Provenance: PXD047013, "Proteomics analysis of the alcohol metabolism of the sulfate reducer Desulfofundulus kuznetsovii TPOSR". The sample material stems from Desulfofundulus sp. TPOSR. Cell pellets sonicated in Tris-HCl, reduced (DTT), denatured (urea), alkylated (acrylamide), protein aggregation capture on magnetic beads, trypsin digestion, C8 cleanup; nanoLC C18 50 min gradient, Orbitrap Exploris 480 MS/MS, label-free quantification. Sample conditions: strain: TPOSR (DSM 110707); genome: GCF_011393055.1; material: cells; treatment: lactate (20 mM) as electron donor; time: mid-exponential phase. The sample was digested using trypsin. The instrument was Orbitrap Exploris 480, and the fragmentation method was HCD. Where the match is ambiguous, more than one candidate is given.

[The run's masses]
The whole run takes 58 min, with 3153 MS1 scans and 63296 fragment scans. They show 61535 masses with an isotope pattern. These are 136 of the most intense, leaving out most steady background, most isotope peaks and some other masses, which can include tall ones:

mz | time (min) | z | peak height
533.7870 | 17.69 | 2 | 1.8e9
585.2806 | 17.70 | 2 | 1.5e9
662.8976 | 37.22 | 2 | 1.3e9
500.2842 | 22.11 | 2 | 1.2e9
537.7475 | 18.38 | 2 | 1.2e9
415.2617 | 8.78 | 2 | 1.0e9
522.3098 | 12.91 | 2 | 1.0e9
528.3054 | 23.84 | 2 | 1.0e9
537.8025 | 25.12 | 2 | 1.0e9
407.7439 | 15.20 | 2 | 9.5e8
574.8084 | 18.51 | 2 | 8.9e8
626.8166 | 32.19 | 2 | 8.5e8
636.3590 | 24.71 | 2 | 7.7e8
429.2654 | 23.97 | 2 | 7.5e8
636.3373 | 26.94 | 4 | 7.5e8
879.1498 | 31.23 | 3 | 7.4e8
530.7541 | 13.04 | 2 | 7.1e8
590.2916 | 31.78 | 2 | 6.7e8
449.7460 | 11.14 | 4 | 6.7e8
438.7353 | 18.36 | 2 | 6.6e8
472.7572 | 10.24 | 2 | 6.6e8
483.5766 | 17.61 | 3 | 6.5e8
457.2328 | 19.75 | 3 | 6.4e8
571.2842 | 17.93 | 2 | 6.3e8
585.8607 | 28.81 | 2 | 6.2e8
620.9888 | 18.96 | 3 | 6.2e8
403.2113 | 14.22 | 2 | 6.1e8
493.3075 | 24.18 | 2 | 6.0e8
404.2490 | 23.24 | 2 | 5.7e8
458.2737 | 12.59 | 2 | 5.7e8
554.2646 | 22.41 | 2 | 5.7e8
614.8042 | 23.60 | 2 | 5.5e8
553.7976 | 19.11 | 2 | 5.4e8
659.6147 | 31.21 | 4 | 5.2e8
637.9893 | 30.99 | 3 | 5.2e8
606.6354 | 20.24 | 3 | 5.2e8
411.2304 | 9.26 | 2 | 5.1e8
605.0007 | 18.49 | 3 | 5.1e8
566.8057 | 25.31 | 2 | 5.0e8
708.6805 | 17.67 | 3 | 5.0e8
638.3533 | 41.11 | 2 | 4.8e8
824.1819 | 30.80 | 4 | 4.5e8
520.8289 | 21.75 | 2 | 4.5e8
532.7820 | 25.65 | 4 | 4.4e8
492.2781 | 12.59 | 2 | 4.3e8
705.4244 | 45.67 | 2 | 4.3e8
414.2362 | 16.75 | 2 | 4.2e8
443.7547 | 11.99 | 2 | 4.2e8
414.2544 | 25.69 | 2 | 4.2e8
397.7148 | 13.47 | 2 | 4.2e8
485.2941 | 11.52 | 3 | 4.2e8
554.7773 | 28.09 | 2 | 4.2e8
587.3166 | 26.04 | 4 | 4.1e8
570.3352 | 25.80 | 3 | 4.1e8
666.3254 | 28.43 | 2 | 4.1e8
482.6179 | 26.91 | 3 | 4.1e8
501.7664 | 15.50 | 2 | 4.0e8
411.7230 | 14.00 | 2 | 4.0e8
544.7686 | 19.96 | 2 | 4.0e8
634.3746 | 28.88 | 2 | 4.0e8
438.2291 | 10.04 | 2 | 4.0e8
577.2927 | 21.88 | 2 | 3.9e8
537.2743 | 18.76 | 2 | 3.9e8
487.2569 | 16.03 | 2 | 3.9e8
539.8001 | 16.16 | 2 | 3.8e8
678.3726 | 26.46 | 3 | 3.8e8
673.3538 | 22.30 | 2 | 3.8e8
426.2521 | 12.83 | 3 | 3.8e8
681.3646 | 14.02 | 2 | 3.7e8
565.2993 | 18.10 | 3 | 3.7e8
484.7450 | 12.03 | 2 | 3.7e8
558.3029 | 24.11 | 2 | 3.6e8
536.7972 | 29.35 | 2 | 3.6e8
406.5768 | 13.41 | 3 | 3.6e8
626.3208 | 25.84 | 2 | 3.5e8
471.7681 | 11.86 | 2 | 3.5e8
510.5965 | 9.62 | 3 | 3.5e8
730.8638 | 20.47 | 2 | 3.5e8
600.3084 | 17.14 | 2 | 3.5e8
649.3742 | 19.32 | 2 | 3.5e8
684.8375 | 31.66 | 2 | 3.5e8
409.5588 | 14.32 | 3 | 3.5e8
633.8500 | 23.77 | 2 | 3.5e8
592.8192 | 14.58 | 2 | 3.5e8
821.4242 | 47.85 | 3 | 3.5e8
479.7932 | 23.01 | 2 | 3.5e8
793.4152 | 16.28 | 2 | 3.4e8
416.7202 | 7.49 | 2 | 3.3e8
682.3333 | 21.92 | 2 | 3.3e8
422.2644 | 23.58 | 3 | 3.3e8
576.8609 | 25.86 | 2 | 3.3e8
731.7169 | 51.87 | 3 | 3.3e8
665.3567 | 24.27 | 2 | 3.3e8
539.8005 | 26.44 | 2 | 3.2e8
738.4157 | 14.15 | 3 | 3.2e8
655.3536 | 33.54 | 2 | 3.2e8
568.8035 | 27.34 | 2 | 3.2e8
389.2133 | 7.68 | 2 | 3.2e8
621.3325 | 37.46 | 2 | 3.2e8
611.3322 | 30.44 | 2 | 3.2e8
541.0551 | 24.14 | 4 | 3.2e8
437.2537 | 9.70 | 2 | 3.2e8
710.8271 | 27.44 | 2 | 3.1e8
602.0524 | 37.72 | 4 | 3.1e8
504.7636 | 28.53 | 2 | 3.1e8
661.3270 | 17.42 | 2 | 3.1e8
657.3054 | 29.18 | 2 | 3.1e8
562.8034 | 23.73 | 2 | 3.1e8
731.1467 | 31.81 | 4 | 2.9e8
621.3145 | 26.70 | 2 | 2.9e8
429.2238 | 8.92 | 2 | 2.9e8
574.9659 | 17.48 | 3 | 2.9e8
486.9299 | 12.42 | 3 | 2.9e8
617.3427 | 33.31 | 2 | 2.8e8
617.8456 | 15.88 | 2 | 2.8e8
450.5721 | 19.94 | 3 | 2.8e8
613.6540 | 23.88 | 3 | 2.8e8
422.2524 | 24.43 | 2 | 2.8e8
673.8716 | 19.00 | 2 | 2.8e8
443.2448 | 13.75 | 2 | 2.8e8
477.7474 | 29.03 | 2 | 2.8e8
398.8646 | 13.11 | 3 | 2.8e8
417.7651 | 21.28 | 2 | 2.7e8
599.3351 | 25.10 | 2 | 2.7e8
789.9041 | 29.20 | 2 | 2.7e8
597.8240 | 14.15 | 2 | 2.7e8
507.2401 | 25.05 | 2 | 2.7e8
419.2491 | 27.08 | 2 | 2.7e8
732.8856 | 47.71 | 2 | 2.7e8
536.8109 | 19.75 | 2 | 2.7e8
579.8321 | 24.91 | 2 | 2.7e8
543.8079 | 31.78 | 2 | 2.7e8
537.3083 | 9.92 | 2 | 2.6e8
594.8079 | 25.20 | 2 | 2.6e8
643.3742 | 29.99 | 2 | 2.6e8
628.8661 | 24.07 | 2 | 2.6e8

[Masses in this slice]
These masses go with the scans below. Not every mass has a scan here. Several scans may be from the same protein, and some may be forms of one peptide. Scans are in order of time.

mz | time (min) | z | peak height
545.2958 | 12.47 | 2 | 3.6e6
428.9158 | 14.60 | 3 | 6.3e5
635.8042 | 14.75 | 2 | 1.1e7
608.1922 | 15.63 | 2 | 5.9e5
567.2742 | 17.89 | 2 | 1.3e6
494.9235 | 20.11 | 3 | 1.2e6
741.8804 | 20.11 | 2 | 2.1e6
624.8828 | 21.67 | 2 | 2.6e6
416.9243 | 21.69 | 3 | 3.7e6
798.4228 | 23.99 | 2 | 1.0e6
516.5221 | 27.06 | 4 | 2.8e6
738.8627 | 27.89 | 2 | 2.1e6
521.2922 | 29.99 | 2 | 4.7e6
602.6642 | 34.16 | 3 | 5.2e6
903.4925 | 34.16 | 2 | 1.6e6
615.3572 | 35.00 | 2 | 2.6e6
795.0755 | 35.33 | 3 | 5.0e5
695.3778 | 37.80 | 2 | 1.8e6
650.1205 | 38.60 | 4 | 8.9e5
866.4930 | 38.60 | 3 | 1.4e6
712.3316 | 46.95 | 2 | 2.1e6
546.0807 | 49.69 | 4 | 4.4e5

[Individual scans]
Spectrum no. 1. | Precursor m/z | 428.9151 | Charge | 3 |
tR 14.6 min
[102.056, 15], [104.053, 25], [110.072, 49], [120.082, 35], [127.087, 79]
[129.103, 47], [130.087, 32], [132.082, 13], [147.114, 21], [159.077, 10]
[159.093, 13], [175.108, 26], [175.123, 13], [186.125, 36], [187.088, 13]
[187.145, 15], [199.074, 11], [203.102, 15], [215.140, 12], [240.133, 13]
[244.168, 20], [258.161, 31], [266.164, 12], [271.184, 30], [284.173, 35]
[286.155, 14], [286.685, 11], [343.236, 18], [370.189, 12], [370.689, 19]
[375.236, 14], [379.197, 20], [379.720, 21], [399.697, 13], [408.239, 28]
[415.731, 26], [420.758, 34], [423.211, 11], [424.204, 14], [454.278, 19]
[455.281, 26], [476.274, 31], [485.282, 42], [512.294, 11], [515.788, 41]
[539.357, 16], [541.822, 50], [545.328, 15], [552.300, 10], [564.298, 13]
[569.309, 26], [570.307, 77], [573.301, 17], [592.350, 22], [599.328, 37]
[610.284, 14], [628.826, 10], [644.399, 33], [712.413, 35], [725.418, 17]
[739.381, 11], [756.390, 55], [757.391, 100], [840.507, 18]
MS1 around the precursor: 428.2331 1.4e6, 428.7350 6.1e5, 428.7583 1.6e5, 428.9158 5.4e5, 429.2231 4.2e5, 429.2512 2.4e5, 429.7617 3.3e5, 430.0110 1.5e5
Peptide call: TTIEKISHLSR [near certain]
From: DRTGG domain-containing protein (SAMN02745219_01242, A0A1M6EMC6, Desulfofundulus thermosubterraneus)
Peak identities:
375.236	y3
512.294	y4
599.328	y5
712.413	y6
840.507	y7
420.758	y7++
485.282	y8++
541.822	y9++
592.350	y10++
203.102	b2
476.274	y8-H2O++
175.108	a2
102.056	E immonium
110.072	H immonium

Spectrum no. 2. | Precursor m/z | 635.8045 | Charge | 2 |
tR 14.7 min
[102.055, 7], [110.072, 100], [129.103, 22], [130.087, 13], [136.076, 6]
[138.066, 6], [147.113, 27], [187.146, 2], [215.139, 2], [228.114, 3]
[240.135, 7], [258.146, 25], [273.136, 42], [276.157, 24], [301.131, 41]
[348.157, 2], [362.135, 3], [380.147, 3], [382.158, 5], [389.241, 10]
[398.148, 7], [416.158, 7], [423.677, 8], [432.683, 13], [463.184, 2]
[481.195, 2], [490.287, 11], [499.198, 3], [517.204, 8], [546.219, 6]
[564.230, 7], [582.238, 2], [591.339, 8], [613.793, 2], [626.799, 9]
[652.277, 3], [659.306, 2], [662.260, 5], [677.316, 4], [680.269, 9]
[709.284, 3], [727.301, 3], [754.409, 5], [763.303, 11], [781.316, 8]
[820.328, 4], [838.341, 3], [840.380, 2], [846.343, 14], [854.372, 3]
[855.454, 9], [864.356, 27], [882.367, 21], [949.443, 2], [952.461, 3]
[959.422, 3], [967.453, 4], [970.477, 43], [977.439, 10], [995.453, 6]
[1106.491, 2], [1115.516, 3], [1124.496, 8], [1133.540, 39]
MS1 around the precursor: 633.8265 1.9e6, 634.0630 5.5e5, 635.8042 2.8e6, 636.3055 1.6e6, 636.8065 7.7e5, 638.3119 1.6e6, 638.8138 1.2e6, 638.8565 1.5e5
Peptide call: HYDTYTTIEK [near certain]
From: DRTGG domain-containing protein (SAMN02745219_01242, A0A1M6EMC6, Desulfofundulus thermosubterraneus)
Peak identities:
147.113	y1
276.157	y2
389.241	y3
490.287	y4
591.339	y5
754.409	y6
855.454	y7
970.477	y8
1133.540	y9
301.131	b2
416.158	b3
517.204	b4
680.269	b5
781.316	b6
882.367	b7
995.453	b8
1124.496	b9
129.103	y1-H2O
130.087	y1-NH3
258.146	y2-H2O
952.461	y8-H2O
398.148	b3-H2O
499.198	b4-H2O
662.260	b5-H2O
763.303	b6-H2O
382.158	b6-H2O++
864.356	b7-H2O
432.683	b7-H2O++
977.439	b8-H2O
1106.491	b9-H2O
273.136	a2
652.277	a5
854.372	a7
967.453	a8
626.799	prec-H2O++
187.146	internal TI-CO
215.139	internal TI
362.135	internal YDT-H2O
380.147	internal YDT
481.195	internal DTYT
102.055	E immonium
110.072	H immonium
136.076	Y immonium

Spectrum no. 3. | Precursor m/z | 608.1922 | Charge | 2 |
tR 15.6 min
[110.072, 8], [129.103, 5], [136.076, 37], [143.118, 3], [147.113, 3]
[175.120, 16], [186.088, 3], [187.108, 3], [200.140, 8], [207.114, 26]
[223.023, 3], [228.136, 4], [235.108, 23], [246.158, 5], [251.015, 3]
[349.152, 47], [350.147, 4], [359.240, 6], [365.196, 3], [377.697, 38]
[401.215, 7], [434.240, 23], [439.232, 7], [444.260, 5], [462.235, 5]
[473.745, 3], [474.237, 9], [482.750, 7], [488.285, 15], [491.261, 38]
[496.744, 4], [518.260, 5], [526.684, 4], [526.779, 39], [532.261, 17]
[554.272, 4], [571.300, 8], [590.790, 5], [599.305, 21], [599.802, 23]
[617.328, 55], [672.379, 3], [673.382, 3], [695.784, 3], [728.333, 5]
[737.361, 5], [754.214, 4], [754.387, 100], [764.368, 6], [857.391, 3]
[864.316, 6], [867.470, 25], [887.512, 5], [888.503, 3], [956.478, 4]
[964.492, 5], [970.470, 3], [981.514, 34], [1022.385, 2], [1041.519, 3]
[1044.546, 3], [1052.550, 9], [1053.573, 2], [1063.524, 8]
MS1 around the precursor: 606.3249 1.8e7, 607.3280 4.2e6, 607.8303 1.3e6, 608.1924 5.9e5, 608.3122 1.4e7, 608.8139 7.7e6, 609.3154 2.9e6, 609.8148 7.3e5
Peptide call: unknown
Several fragments fit a peptide of similar m/z: YANLHEEIAR, 2+, precursor 608.31. Ions: y1 175.120, b2 235.108, y2 246.158, b3 349.152, y3 359.240, b4 462.235, y4 488.285, y5 617.328, b6 728.333, y6 754.387, y7 867.470, y8 981.514, y9 1052.550

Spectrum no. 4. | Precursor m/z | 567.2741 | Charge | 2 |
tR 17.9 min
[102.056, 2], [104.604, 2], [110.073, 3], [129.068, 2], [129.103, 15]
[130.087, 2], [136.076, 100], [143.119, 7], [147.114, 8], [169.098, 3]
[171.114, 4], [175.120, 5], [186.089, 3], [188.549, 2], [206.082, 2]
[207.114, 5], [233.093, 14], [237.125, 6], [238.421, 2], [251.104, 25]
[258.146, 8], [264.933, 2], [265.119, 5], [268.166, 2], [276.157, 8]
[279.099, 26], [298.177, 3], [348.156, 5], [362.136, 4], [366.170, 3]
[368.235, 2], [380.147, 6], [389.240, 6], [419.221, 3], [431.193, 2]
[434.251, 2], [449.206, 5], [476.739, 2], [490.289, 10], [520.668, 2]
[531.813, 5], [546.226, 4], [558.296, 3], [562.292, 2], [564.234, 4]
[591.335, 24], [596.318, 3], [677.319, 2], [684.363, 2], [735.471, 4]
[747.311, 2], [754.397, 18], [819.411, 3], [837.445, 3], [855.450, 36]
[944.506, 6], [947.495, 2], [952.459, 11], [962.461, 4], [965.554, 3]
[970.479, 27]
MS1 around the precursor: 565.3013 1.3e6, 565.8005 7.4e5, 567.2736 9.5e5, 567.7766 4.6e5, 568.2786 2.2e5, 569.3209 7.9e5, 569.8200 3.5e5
Against scan 2, this peptide measures about 137.06 Da lighter. Shared peaks include scan 2's y1, y2, y3, y4, y5, y6, y7 and y8. Moved by the same mass: that scan's b3 to 279.099 (b2 here), b4 to 380.147 (b3 here).
Peptide call: YDTYTTIEK [near certain]
From: DRTGG domain-containing protein (SAMN02745219_01242, A0A1M6EMC6, Desulfofundulus thermosubterraneus)
Peak identities:
147.114	y1
276.157	y2
389.240	y3
490.289	y4
591.335	y5
754.397	y6
855.450	y7
970.479	y8
279.099	b2
380.147	b3
129.103	y1-H2O
130.087	y1-NH3
258.146	y2-H2O
837.445	y7-H2O
419.221	y7-H2O++
952.459	y8-H2O
476.739	y8-H2O++
362.136	b3-H2O
251.104	a2
237.125	internal TY-CO
265.119	internal TY
348.156	internal TYT-H2O
366.170	internal TYT
102.056	E immonium
136.076	Y immonium

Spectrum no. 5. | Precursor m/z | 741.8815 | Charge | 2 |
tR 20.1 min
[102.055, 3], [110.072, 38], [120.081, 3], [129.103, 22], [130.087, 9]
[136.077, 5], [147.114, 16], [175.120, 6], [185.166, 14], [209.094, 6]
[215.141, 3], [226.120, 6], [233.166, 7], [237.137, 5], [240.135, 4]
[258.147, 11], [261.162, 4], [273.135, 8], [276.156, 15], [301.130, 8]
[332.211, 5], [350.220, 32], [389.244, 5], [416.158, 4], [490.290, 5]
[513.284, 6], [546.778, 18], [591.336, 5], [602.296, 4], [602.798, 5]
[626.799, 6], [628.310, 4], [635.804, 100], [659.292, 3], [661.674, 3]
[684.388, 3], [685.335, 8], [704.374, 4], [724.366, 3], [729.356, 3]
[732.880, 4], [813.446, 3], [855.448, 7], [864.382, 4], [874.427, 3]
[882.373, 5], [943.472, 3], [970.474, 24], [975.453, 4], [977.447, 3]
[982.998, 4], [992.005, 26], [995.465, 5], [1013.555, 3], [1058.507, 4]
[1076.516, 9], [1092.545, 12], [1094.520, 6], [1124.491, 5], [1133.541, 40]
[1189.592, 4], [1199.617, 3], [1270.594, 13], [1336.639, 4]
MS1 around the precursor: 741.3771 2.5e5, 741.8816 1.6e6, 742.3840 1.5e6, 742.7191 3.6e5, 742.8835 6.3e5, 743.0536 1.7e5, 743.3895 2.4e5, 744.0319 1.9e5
Compared with scan 2, the neutral mass is about 212.15 Da heavier. Shared peaks include scan 2's y1, y2, y3, y4, y5, y7, y8 and y9. Moved by the same mass: that scan's b2 to 513.284 (b4 here), b3 to 628.310 (b5 here), b4 to 729.356 (b6 here), b7 to 1094.520 (b9 here), b9 to 1336.639 (b11 here).
Peptide call: LVHYDTYTTIEK [near certain]
From: DRTGG domain-containing protein (SAMN02745219_01242, A0A1M6EMC6, Desulfofundulus thermosubterraneus)
Peak identities:
147.114	y1
276.156	y2
389.244	y3
490.290	y4
591.336	y5
855.448	y7
970.474	y8
1133.541	y9
1270.594	y10
635.804	y10++
685.335	y11++
350.220	b3
513.284	b4
628.310	b5
729.356	b6
1094.520	b9
1336.639	b11
129.103	y1-H2O
130.087	y1-NH3
258.147	y2-H2O
626.799	y10-H2O++
332.211	b3-H2O
975.453	b8-H2O
1076.516	b9-H2O
1189.592	b10-H2O
185.166	a2
732.880	prec-H2O++
215.141	internal TI
237.137	internal VH
273.135	internal HY-CO
301.130	internal HY
416.158	internal HYD
102.055	E immonium
110.072	H immonium
136.077	Y immonium

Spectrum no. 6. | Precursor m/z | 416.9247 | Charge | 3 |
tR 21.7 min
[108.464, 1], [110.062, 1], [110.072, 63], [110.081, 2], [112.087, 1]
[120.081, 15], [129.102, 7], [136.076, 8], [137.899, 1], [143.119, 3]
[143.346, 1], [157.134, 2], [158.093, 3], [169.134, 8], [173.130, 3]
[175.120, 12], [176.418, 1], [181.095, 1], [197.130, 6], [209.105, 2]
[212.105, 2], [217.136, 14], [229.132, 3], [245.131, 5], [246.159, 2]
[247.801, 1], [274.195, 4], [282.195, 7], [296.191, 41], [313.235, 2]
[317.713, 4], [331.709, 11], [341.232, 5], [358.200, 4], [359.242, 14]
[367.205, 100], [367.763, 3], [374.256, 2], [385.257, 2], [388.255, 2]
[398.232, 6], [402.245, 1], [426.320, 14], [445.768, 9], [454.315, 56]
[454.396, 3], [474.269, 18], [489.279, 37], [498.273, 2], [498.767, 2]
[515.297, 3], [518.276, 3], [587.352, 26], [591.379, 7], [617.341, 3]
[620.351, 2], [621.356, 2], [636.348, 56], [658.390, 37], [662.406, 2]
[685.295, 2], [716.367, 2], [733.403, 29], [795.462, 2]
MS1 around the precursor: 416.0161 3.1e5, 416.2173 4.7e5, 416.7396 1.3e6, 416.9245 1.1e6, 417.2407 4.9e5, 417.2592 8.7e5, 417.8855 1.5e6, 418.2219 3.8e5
Peptide call: RALLHALDLAR [near certain]
From: Cobalt-precorrin 5A acetaldehyde-lyase (SAMN02745219_00951, A0A1M6DK56, Desulfofundulus thermosubterraneus)
Peak identities:
175.120	y1
246.159	y2
359.242	y3
474.269	y4
587.352	y5
658.390	y6
795.462	y7
398.232	y7++
341.232	b3
454.315	b4
591.379	b5
296.191	b5++
662.406	b6
331.709	b6++
388.255	b7++
445.768	b8++
158.093	y1-NH3
229.132	y2-NH3
313.235	a3
426.320	a4
209.105	internal HA
110.072	H immonium
112.087	R-NH3 immonium

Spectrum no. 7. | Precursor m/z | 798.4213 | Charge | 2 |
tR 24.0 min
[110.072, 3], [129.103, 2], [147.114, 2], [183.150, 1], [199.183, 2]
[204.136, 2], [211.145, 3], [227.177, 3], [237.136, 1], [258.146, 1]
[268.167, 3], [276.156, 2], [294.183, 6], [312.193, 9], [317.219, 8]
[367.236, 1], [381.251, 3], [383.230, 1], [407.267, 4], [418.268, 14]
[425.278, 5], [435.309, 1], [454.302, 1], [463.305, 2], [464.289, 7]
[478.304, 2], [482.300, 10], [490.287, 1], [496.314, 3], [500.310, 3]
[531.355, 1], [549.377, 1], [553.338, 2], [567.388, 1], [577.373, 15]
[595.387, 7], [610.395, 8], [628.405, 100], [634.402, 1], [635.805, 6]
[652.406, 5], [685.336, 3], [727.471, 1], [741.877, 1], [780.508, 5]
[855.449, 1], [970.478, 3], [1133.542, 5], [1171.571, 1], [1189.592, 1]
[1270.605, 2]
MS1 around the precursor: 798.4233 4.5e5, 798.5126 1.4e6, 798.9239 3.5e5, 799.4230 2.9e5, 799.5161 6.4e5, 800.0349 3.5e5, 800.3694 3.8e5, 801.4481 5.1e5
Relative to scan 5, the neutral mass is about 113.08 Da heavier. Recurring here: scan 5's y2, y4, y7, y8, y9, y10, y10++ and y11++. Shifted by that mass: scan 5's b3 to 463.305 (b4 here).
Peptide call: ILVHYDTYTTIEK [very likely]
From: DRTGG domain-containing protein (SAMN02745219_01242, A0A1M6EMC6, Desulfofundulus thermosubterraneus)
Peak identities:
147.114	y1
276.156	y2
490.287	y4
855.449	y7
970.478	y8
1133.542	y9
1270.605	y10
635.805	y10++
685.336	y11++
741.877	y12++
227.177	b2
463.305	b4
129.103	y1-H2O
258.146	y2-H2O
1189.592	b10-H2O
199.183	a2
435.309	a4
110.072	H immonium

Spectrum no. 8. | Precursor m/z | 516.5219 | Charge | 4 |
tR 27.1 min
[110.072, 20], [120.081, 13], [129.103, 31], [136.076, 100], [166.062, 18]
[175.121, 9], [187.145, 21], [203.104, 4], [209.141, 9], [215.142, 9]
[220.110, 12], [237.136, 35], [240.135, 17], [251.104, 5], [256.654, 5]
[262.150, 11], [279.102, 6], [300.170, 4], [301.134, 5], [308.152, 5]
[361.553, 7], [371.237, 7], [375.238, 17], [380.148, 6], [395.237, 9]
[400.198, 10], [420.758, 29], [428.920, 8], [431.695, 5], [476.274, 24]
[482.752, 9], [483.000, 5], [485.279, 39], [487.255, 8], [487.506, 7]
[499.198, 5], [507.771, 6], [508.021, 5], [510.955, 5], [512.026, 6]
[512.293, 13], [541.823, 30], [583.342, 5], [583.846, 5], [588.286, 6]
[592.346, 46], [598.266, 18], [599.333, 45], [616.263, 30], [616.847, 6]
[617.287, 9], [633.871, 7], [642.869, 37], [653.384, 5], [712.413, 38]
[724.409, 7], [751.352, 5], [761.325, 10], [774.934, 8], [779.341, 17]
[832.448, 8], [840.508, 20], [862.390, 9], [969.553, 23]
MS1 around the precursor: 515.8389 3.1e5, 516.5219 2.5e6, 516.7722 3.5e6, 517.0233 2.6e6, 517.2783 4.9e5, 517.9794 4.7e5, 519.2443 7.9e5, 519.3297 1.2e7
Against scan 1, this peptide measures about 778.34 Da heavier. The peaks in common include that scan's y4, y5, y6, y7, y7++, y8++, y9++ and y10++.
Peptide call: VHYDTYTTIEKISHLSR [near certain]
From: DRTGG domain-containing protein (SAMN02745219_01242, A0A1M6EMC6, Desulfofundulus thermosubterraneus)
Peak identities:
175.121	y1
262.150	y2
375.238	y3
512.293	y4
256.654	y4++
599.333	y5
300.170	y5++
712.413	y6
840.508	y7
420.758	y7++
969.553	y8
485.279	y8++
541.823	y9++
361.553	y9+++
592.346	y10++
395.237	y10+++
642.869	y11++
428.920	y11+++
724.409	y12++
774.934	y13++
832.448	y14++
237.136	b2
400.198	b3
616.263	b5
779.341	b6
476.274	y8-H2O++
583.342	y10-H2O++
633.871	y11-H2O++
598.266	b5-H2O
761.325	b6-H2O
862.390	b7-H2O
431.695	b7-H2O++
209.141	a2
588.286	a5
512.026	prec-H2O++++
187.145	internal TI-CO
203.104	internal TT
215.142	internal TI
380.148	internal YDT
110.072	H immonium
136.076	Y immonium
583.846	y10-H2O++ isotope

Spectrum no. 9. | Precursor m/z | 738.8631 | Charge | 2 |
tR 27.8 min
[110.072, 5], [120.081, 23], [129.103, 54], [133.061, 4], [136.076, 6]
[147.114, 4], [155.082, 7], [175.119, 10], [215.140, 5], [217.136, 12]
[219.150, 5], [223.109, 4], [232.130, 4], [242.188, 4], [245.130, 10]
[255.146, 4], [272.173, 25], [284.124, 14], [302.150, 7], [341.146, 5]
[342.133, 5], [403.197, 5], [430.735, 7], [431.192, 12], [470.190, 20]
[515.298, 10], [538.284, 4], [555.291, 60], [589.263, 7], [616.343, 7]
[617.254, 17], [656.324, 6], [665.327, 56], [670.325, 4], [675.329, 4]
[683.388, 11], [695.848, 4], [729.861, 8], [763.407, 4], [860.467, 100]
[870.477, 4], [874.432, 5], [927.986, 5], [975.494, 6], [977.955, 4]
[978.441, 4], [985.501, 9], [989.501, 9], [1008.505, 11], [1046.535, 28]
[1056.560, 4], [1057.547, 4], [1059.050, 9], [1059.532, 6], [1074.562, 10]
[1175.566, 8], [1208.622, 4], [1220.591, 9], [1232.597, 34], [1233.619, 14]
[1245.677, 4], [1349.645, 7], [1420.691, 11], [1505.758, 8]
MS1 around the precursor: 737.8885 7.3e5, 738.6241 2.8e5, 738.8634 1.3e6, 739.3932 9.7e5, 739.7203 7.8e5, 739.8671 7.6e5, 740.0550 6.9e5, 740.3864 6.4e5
Peptide call: FPGEGEPFTGPVSR [near certain]
From: Cobalt-precorrin 5A acetaldehyde-lyase (SAMN02745219_00951, A0A1M6DK56, Desulfofundulus thermosubterraneus)
Peak identities:
175.119	y1
515.298	y5
616.343	y6
763.407	y7
860.467	y8
430.735	y8++
989.501	y9
1046.535	y10
1175.566	y11
1232.597	y12
665.327	y13++
245.130	b2
302.150	b3
431.192	b4
617.254	b6
656.324	y13-H2O++
217.136	a2
403.197	a4
589.263	a6
729.861	prec-H2O++
155.082	internal PG
284.124	internal PGE
341.146	internal PGEG
470.190	internal PGEGE
120.081	F immonium

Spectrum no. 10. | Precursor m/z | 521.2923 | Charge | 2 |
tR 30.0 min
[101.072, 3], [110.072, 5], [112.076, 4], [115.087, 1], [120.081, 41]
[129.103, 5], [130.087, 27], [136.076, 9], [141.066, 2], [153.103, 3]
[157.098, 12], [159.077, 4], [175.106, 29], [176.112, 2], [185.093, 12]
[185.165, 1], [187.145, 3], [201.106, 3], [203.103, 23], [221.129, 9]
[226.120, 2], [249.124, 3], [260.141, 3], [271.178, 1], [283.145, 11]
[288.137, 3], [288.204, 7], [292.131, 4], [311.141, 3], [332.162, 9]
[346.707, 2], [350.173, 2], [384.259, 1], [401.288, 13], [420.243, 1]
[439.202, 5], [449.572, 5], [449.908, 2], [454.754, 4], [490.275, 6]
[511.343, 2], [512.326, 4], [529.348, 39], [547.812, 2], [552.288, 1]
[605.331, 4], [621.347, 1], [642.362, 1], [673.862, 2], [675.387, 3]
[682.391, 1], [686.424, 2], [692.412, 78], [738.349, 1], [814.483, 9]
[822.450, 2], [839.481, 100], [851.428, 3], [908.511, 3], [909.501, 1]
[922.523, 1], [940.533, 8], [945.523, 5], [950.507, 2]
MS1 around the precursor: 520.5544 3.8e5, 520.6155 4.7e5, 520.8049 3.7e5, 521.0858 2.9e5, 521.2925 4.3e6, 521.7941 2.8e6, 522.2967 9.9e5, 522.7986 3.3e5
Peptide call: TTFYQIIR [near certain]
From: Cyclic dehypoxanthine futalosine synthase (mqnC, A0A1M6J5X2, Desulfofundulus thermosubterraneus)
Peak identities:
288.204	y2
401.288	y3
529.348	y4
692.412	y5
346.707	y5++
839.481	y6
420.243	y6++
940.533	y7
203.103	b2
350.173	b3
271.178	y2-NH3
384.259	y3-NH3
512.326	y4-NH3
675.387	y5-NH3
822.450	y6-NH3
922.523	y7-H2O
185.093	b2-H2O
332.162	b3-H2O
175.106	a2
221.129	internal TF-CO
249.124	internal TF
283.145	internal FY-CO
292.131	internal YQ
311.141	internal FY
439.202	internal FYQ
552.288	internal FYQI
101.072	Q immonium
120.081	F immonium
136.076	Y immonium

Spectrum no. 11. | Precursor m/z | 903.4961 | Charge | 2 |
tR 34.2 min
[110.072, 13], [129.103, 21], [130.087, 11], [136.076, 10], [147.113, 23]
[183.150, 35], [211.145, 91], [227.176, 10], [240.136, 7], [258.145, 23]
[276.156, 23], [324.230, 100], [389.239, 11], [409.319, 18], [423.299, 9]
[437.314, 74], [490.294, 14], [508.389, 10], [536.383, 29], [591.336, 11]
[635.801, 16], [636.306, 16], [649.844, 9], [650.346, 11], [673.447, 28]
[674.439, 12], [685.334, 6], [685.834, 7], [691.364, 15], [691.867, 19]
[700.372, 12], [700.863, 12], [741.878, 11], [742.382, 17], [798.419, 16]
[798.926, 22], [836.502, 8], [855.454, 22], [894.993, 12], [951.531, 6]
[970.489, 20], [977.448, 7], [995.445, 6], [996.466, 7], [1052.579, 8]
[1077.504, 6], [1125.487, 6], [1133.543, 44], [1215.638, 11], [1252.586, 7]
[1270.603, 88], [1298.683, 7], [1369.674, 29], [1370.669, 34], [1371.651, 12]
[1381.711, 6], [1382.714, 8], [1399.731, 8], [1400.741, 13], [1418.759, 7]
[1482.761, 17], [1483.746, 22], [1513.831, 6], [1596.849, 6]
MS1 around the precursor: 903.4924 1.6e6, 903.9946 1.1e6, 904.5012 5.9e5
Compared with scan 7, this peptide measures about 210.15 Da heavier. The peaks in common include scan 7's y4, y7, y8, y9, y10, y10++, y11++ and y12++. Moved by the same mass: that scan's b4 to 673.447 (b6 here).
Peptide call: PLILVHYDTYTTIEK [near certain]
From: DRTGG domain-containing protein (SAMN02745219_01242, A0A1M6EMC6, Desulfofundulus thermosubterraneus)
Peak identities:
147.113	y1
276.156	y2
389.239	y3
490.294	y4
591.336	y5
855.454	y7
970.489	y8
1133.543	y9
1270.603	y10
635.801	y10++
1369.674	y11
685.334	y11++
1482.761	y12
741.878	y12++
798.419	y13++
211.145	b2
324.230	b3
437.314	b4
536.383	b5
673.447	b6
836.502	b7
951.531	b8
1052.579	b9
1215.638	b10
129.103	y1-H2O
130.087	y1-NH3
258.145	y2-H2O
1252.586	y10-H2O
1298.683	b11-H2O
649.844	b11-H2O++
1399.731	b12-H2O
700.372	b12-H2O++
183.150	a2
409.319	a4
508.389	a5
227.176	internal LI
110.072	H immonium
136.076	Y immonium
636.306	y10++ isotope
650.346	b11-H2O++ isotope
685.834	y11++ isotope
742.382	y12++ isotope
798.926	y13++ isotope
1370.669	y11 isotope
1400.741	b12-H2O isotope

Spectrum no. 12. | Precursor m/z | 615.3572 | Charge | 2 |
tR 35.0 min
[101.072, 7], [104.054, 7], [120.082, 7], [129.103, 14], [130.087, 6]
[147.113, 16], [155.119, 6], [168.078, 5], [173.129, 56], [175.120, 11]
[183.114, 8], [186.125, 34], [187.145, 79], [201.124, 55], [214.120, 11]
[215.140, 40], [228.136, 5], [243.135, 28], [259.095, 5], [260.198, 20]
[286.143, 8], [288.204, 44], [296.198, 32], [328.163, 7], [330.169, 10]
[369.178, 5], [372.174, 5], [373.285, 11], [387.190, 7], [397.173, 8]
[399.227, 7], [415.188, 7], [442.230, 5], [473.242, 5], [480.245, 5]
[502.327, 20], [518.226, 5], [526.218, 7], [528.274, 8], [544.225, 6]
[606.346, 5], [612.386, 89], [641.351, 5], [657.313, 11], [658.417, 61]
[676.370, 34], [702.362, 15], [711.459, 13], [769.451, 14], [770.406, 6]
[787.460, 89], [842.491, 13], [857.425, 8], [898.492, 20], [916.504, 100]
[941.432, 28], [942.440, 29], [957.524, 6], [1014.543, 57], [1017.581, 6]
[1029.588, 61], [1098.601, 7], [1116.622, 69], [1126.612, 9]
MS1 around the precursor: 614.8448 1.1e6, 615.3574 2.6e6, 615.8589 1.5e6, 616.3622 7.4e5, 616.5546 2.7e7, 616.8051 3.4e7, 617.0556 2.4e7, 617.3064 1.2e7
Peptide call: LSLEEGVEILK [near certain]
From: Cyclic dehypoxanthine futalosine synthase (mqnC, A0A1M6J5X2, Desulfofundulus thermosubterraneus)
Peak identities:
147.113	y1
260.198	y2
373.285	y3
502.327	y4
658.417	y6
787.460	y7
916.504	y8
1029.588	y9
1116.622	y10
201.124	b2
857.425	b8
129.103	y1-H2O
130.087	y1-NH3
769.451	y7-H2O
898.492	y8-H2O
1098.601	y10-H2O
183.114	b2-H2O
296.198	b3-H2O
173.129	a2
606.346	prec-H2O++
243.135	internal LE
259.095	internal EE
286.143	internal EGV
330.169	internal SLE
399.227	internal GVEI
415.188	internal EEGV
Another precursor seems to contribute: TLGDMVPILNR, 2+, precursor 614.84. Ions: y1 175.120, b2 215.140, b4 387.190, y5 612.386, y6 711.459, y7 842.491, y8 957.524, y9 1014.543

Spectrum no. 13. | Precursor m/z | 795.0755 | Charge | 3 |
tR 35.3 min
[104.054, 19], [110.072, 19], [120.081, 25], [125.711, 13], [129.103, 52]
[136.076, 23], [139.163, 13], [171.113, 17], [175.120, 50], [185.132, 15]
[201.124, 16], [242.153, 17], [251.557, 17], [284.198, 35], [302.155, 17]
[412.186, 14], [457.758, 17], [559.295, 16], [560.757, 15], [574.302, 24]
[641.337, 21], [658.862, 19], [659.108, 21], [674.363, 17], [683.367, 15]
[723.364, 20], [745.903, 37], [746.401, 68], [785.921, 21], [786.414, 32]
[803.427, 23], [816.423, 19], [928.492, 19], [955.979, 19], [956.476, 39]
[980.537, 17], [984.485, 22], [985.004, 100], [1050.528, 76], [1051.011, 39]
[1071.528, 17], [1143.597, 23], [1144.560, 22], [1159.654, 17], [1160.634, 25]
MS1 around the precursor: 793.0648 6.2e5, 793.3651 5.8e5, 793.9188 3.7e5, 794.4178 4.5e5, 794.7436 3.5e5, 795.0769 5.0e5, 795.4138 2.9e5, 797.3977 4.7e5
Peptide call: LGIMGGTFDPIHYGHLVAAEGAR selected as M+1 [very likely]
From: Probable nicotinate-nucleotide adenylyltransferase (nadD, A0A1M6FHK6, Desulfofundulus thermosubterraneus)
Peak identities:
175.120	y1
574.302	y6
980.537	y10
1143.597	y11
745.903	y14++
803.427	y15++
955.979	y18++
984.485	y19++
171.113	b2
284.198	b3
242.153	internal VAA
302.155	internal GIM
104.054	M immonium
110.072	H immonium
120.081	F immonium
136.076	Y immonium
746.401	y14++ isotope
956.476	y18++ isotope

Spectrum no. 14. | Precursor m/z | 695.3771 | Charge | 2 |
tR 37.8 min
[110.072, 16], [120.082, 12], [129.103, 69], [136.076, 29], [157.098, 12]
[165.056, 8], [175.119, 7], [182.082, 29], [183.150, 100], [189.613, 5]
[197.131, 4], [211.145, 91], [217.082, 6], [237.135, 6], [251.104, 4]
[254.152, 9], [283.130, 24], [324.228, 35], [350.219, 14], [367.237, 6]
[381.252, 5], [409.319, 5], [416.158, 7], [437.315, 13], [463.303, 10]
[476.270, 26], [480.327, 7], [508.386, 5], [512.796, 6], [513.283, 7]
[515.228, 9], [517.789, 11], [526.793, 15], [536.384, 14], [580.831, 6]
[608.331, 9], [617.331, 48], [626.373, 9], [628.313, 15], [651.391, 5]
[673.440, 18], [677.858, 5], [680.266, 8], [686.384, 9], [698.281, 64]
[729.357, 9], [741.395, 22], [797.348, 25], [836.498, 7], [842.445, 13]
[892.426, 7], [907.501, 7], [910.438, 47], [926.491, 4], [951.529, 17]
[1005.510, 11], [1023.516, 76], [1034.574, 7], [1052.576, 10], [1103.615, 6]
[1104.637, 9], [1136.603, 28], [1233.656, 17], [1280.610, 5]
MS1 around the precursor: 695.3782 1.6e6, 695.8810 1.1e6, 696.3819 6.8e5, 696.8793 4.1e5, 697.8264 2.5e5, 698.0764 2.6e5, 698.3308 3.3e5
Peptide call: GVPLILVHYDTY [near certain]
From: DRTGG domain-containing protein (SAMN02745219_01242, A0A1M6EMC6, Desulfofundulus thermosubterraneus)
Peak identities:
182.082	y1
283.130	y2
698.281	y5
797.348	y6
910.438	y7
1023.516	y8
1136.603	y9
1233.656	y10
617.331	y10++
157.098	b2
254.152	b3
367.237	b4
680.266	y5-H2O
892.426	y7-H2O
1005.510	y8-H2O
608.331	y10-H2O++
129.103	a2
183.150	internal PL-CO
197.131	internal VP
211.145	internal PL
217.082	internal DT
237.135	internal VH
324.228	internal PLI
350.219	internal LVH
416.158	internal HYD
437.315	internal PLIL
463.303	internal ILVH
513.283	internal LVHY
515.228	internal VHYD
536.384	internal PLILV
673.440	internal PLILVH
110.072	H immonium
136.076	Y immonium

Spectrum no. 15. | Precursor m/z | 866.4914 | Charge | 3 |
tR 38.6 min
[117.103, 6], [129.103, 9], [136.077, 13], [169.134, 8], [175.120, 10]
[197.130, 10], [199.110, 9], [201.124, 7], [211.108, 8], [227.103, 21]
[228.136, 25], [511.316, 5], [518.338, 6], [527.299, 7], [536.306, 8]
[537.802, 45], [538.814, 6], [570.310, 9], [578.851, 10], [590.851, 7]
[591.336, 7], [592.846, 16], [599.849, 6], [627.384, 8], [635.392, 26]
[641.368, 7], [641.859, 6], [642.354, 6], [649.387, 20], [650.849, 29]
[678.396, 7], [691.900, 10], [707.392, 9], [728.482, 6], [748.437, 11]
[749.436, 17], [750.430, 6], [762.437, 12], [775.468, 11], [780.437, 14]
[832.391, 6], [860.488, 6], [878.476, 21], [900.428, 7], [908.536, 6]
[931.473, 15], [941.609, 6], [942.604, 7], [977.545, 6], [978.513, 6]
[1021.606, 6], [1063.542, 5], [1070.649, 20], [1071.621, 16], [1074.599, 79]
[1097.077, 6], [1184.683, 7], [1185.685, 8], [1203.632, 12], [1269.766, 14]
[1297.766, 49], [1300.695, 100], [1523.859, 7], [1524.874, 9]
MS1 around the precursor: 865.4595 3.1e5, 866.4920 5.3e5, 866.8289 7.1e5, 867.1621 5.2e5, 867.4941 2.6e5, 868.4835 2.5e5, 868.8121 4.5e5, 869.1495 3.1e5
Peptide call: VQEGRPIKYLLPEPVEAYILNR [near certain]
From: Probable nicotinate-nucleotide adenylyltransferase (nadD, A0A1M6FHK6, Desulfofundulus thermosubterraneus)
Peak identities:
175.120	y1
678.396	y5
749.436	y6
878.476	y7
977.545	y8
1074.599	y9
537.802	y9++
1203.632	y10
1300.695	y11
650.849	y11++
707.392	y12++
228.136	b2
570.310	b5
780.437	b7
908.536	b8
536.306	b9++
1184.683	b10
592.846	b10++
1297.766	b11
649.387	b11++
1523.859	b13
762.437	b13++
860.488	b15++
211.108	b2-NH3
527.299	b9-H2O++
1269.766	a11
169.134	internal PV-CO
197.130	internal PV
199.110	internal PE-CO
227.103	internal PE
518.338	internal IKYL
136.077	Y immonium
1185.685	b10 isotope
1524.874	b13 isotope

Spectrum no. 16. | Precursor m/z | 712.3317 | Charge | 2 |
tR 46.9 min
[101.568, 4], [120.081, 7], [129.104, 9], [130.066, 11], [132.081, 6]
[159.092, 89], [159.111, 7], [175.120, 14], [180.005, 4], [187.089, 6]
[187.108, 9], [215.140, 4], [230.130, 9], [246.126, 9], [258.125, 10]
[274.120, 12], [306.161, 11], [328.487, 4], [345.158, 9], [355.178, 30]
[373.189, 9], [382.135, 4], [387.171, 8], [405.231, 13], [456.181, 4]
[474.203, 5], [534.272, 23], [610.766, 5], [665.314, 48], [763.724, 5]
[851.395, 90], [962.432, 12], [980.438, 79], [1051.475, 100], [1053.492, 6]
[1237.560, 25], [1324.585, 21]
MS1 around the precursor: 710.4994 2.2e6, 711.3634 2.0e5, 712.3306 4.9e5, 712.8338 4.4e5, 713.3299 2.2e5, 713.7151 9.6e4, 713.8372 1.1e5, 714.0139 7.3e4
Peptide call: VSWAEWMEVMR [near certain]
From: Cyclic dehypoxanthine futalosine synthase (mqnC, A0A1M6J5X2, Desulfofundulus thermosubterraneus)
Peak identities:
175.120	y1
306.161	y2
405.231	y3
534.272	y4
665.314	y5
851.395	y6
980.438	y7
1051.475	y8
1237.560	y9
1324.585	y10
187.108	b2
373.189	b3
962.432	y7-H2O
610.766	y9-NH3++
355.178	b3-H2O
159.111	a2
230.130	internal WA-CO
246.126	internal SW-CO
258.125	internal WA
274.120	internal SW
345.158	internal SWA
387.171	internal WAE
474.203	internal SWAE
159.092	W immonium

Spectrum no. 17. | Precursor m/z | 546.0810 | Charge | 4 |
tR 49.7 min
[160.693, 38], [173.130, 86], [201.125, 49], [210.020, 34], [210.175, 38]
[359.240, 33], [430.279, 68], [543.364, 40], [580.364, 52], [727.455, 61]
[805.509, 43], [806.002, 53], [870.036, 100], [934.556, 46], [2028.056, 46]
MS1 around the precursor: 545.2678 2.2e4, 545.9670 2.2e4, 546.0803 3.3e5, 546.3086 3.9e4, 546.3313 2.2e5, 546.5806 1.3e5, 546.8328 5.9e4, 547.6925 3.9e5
Peptide call: LSLEEGVEILKKADLLALAR [very likely]
From: Cyclic dehypoxanthine futalosine synthase (mqnC, A0A1M6J5X2, Desulfofundulus thermosubterraneus)
Peak identities:
359.240	y3
430.279	y4
543.364	y5
727.455	y13++
805.509	y15++
870.036	y16++
580.364	y16+++
934.556	y17++
201.125	b2
173.130	a2

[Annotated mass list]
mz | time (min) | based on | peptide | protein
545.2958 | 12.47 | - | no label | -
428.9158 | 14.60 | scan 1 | TTIEKISHLSR | DRTGG domain-containing protein (A0A1M6EMC6)
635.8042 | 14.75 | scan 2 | HYDTYTTIEK | DRTGG domain-containing protein (A0A1M6EMC6)
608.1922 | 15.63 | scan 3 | no label | -
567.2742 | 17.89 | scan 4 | YDTYTTIEK | DRTGG domain-containing protein (A0A1M6EMC6)
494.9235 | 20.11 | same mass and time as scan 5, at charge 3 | LVHYDTYTTIEK | DRTGG domain-containing protein (A0A1M6EMC6)
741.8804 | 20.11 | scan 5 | LVHYDTYTTIEK | DRTGG domain-containing protein (A0A1M6EMC6)
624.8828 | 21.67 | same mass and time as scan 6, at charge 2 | RALLHALDLAR | Cobalt-precorrin 5A acetaldehyde-lyase (A0A1M6DK56)
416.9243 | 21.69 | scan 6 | RALLHALDLAR | Cobalt-precorrin 5A acetaldehyde-lyase (A0A1M6DK56)
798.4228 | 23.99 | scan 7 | ILVHYDTYTTIEK | DRTGG domain-containing protein (A0A1M6EMC6)
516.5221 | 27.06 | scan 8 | VHYDTYTTIEKISHLSR | DRTGG domain-containing protein (A0A1M6EMC6)
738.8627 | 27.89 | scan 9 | FPGEGEPFTGPVSR | Cobalt-precorrin 5A acetaldehyde-lyase (A0A1M6DK56)
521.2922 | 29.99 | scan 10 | TTFYQIIR | mqnC
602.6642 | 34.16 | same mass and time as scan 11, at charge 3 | PLILVHYDTYTTIEK | DRTGG domain-containing protein (A0A1M6EMC6)
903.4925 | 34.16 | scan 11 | PLILVHYDTYTTIEK | DRTGG domain-containing protein (A0A1M6EMC6)
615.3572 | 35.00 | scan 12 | LSLEEGVEILK | mqnC
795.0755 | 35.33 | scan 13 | LGIMGGTFDPIHYGHLVAAEGAR selected as M+1 | nadD
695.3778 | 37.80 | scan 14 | GVPLILVHYDTY | DRTGG domain-containing protein (A0A1M6EMC6)
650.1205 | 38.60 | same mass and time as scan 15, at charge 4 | VQEGRPIKYLLPEPVEAYILNR | nadD
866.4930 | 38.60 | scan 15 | VQEGRPIKYLLPEPVEAYILNR | nadD
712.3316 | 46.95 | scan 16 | VSWAEWMEVMR | mqnC
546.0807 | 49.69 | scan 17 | LSLEEGVEILKKADLLALAR | mqnC

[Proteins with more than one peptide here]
- Scans 1, 2, 4, 5, 7, 8, 11 and 14: 8 peptides of DRTGG domain-containing protein (SAMN02745219_01242, A0A1M6EMC6, Desulfofundulus thermosubterraneus). These scans cover residues 296-318 of its 349 residues.
- Scans 6 and 9: 2 peptides of Cobalt-precorrin 5A acetaldehyde-lyase (SAMN02745219_00951, A0A1M6DK56, Desulfofundulus thermosubterraneus). These scans cover residues 38-51 and 242-252 of its 360 residues.
- Scans 10, 12, 16 and 17: 4 peptides of Cyclic dehypoxanthine futalosine synthase (mqnC, A0A1M6J5X2, Desulfofundulus thermosubterraneus). These scans cover residues 13-32, 187-197 and 342-349 of its 351 residues.
- Scans 13 and 15: 2 peptides of Probable nicotinate-nucleotide adenylyltransferase (nadD, A0A1M6FHK6, Desulfofundulus thermosubterraneus). These scans cover residues 8-30 and 179-200 of its 204 residues.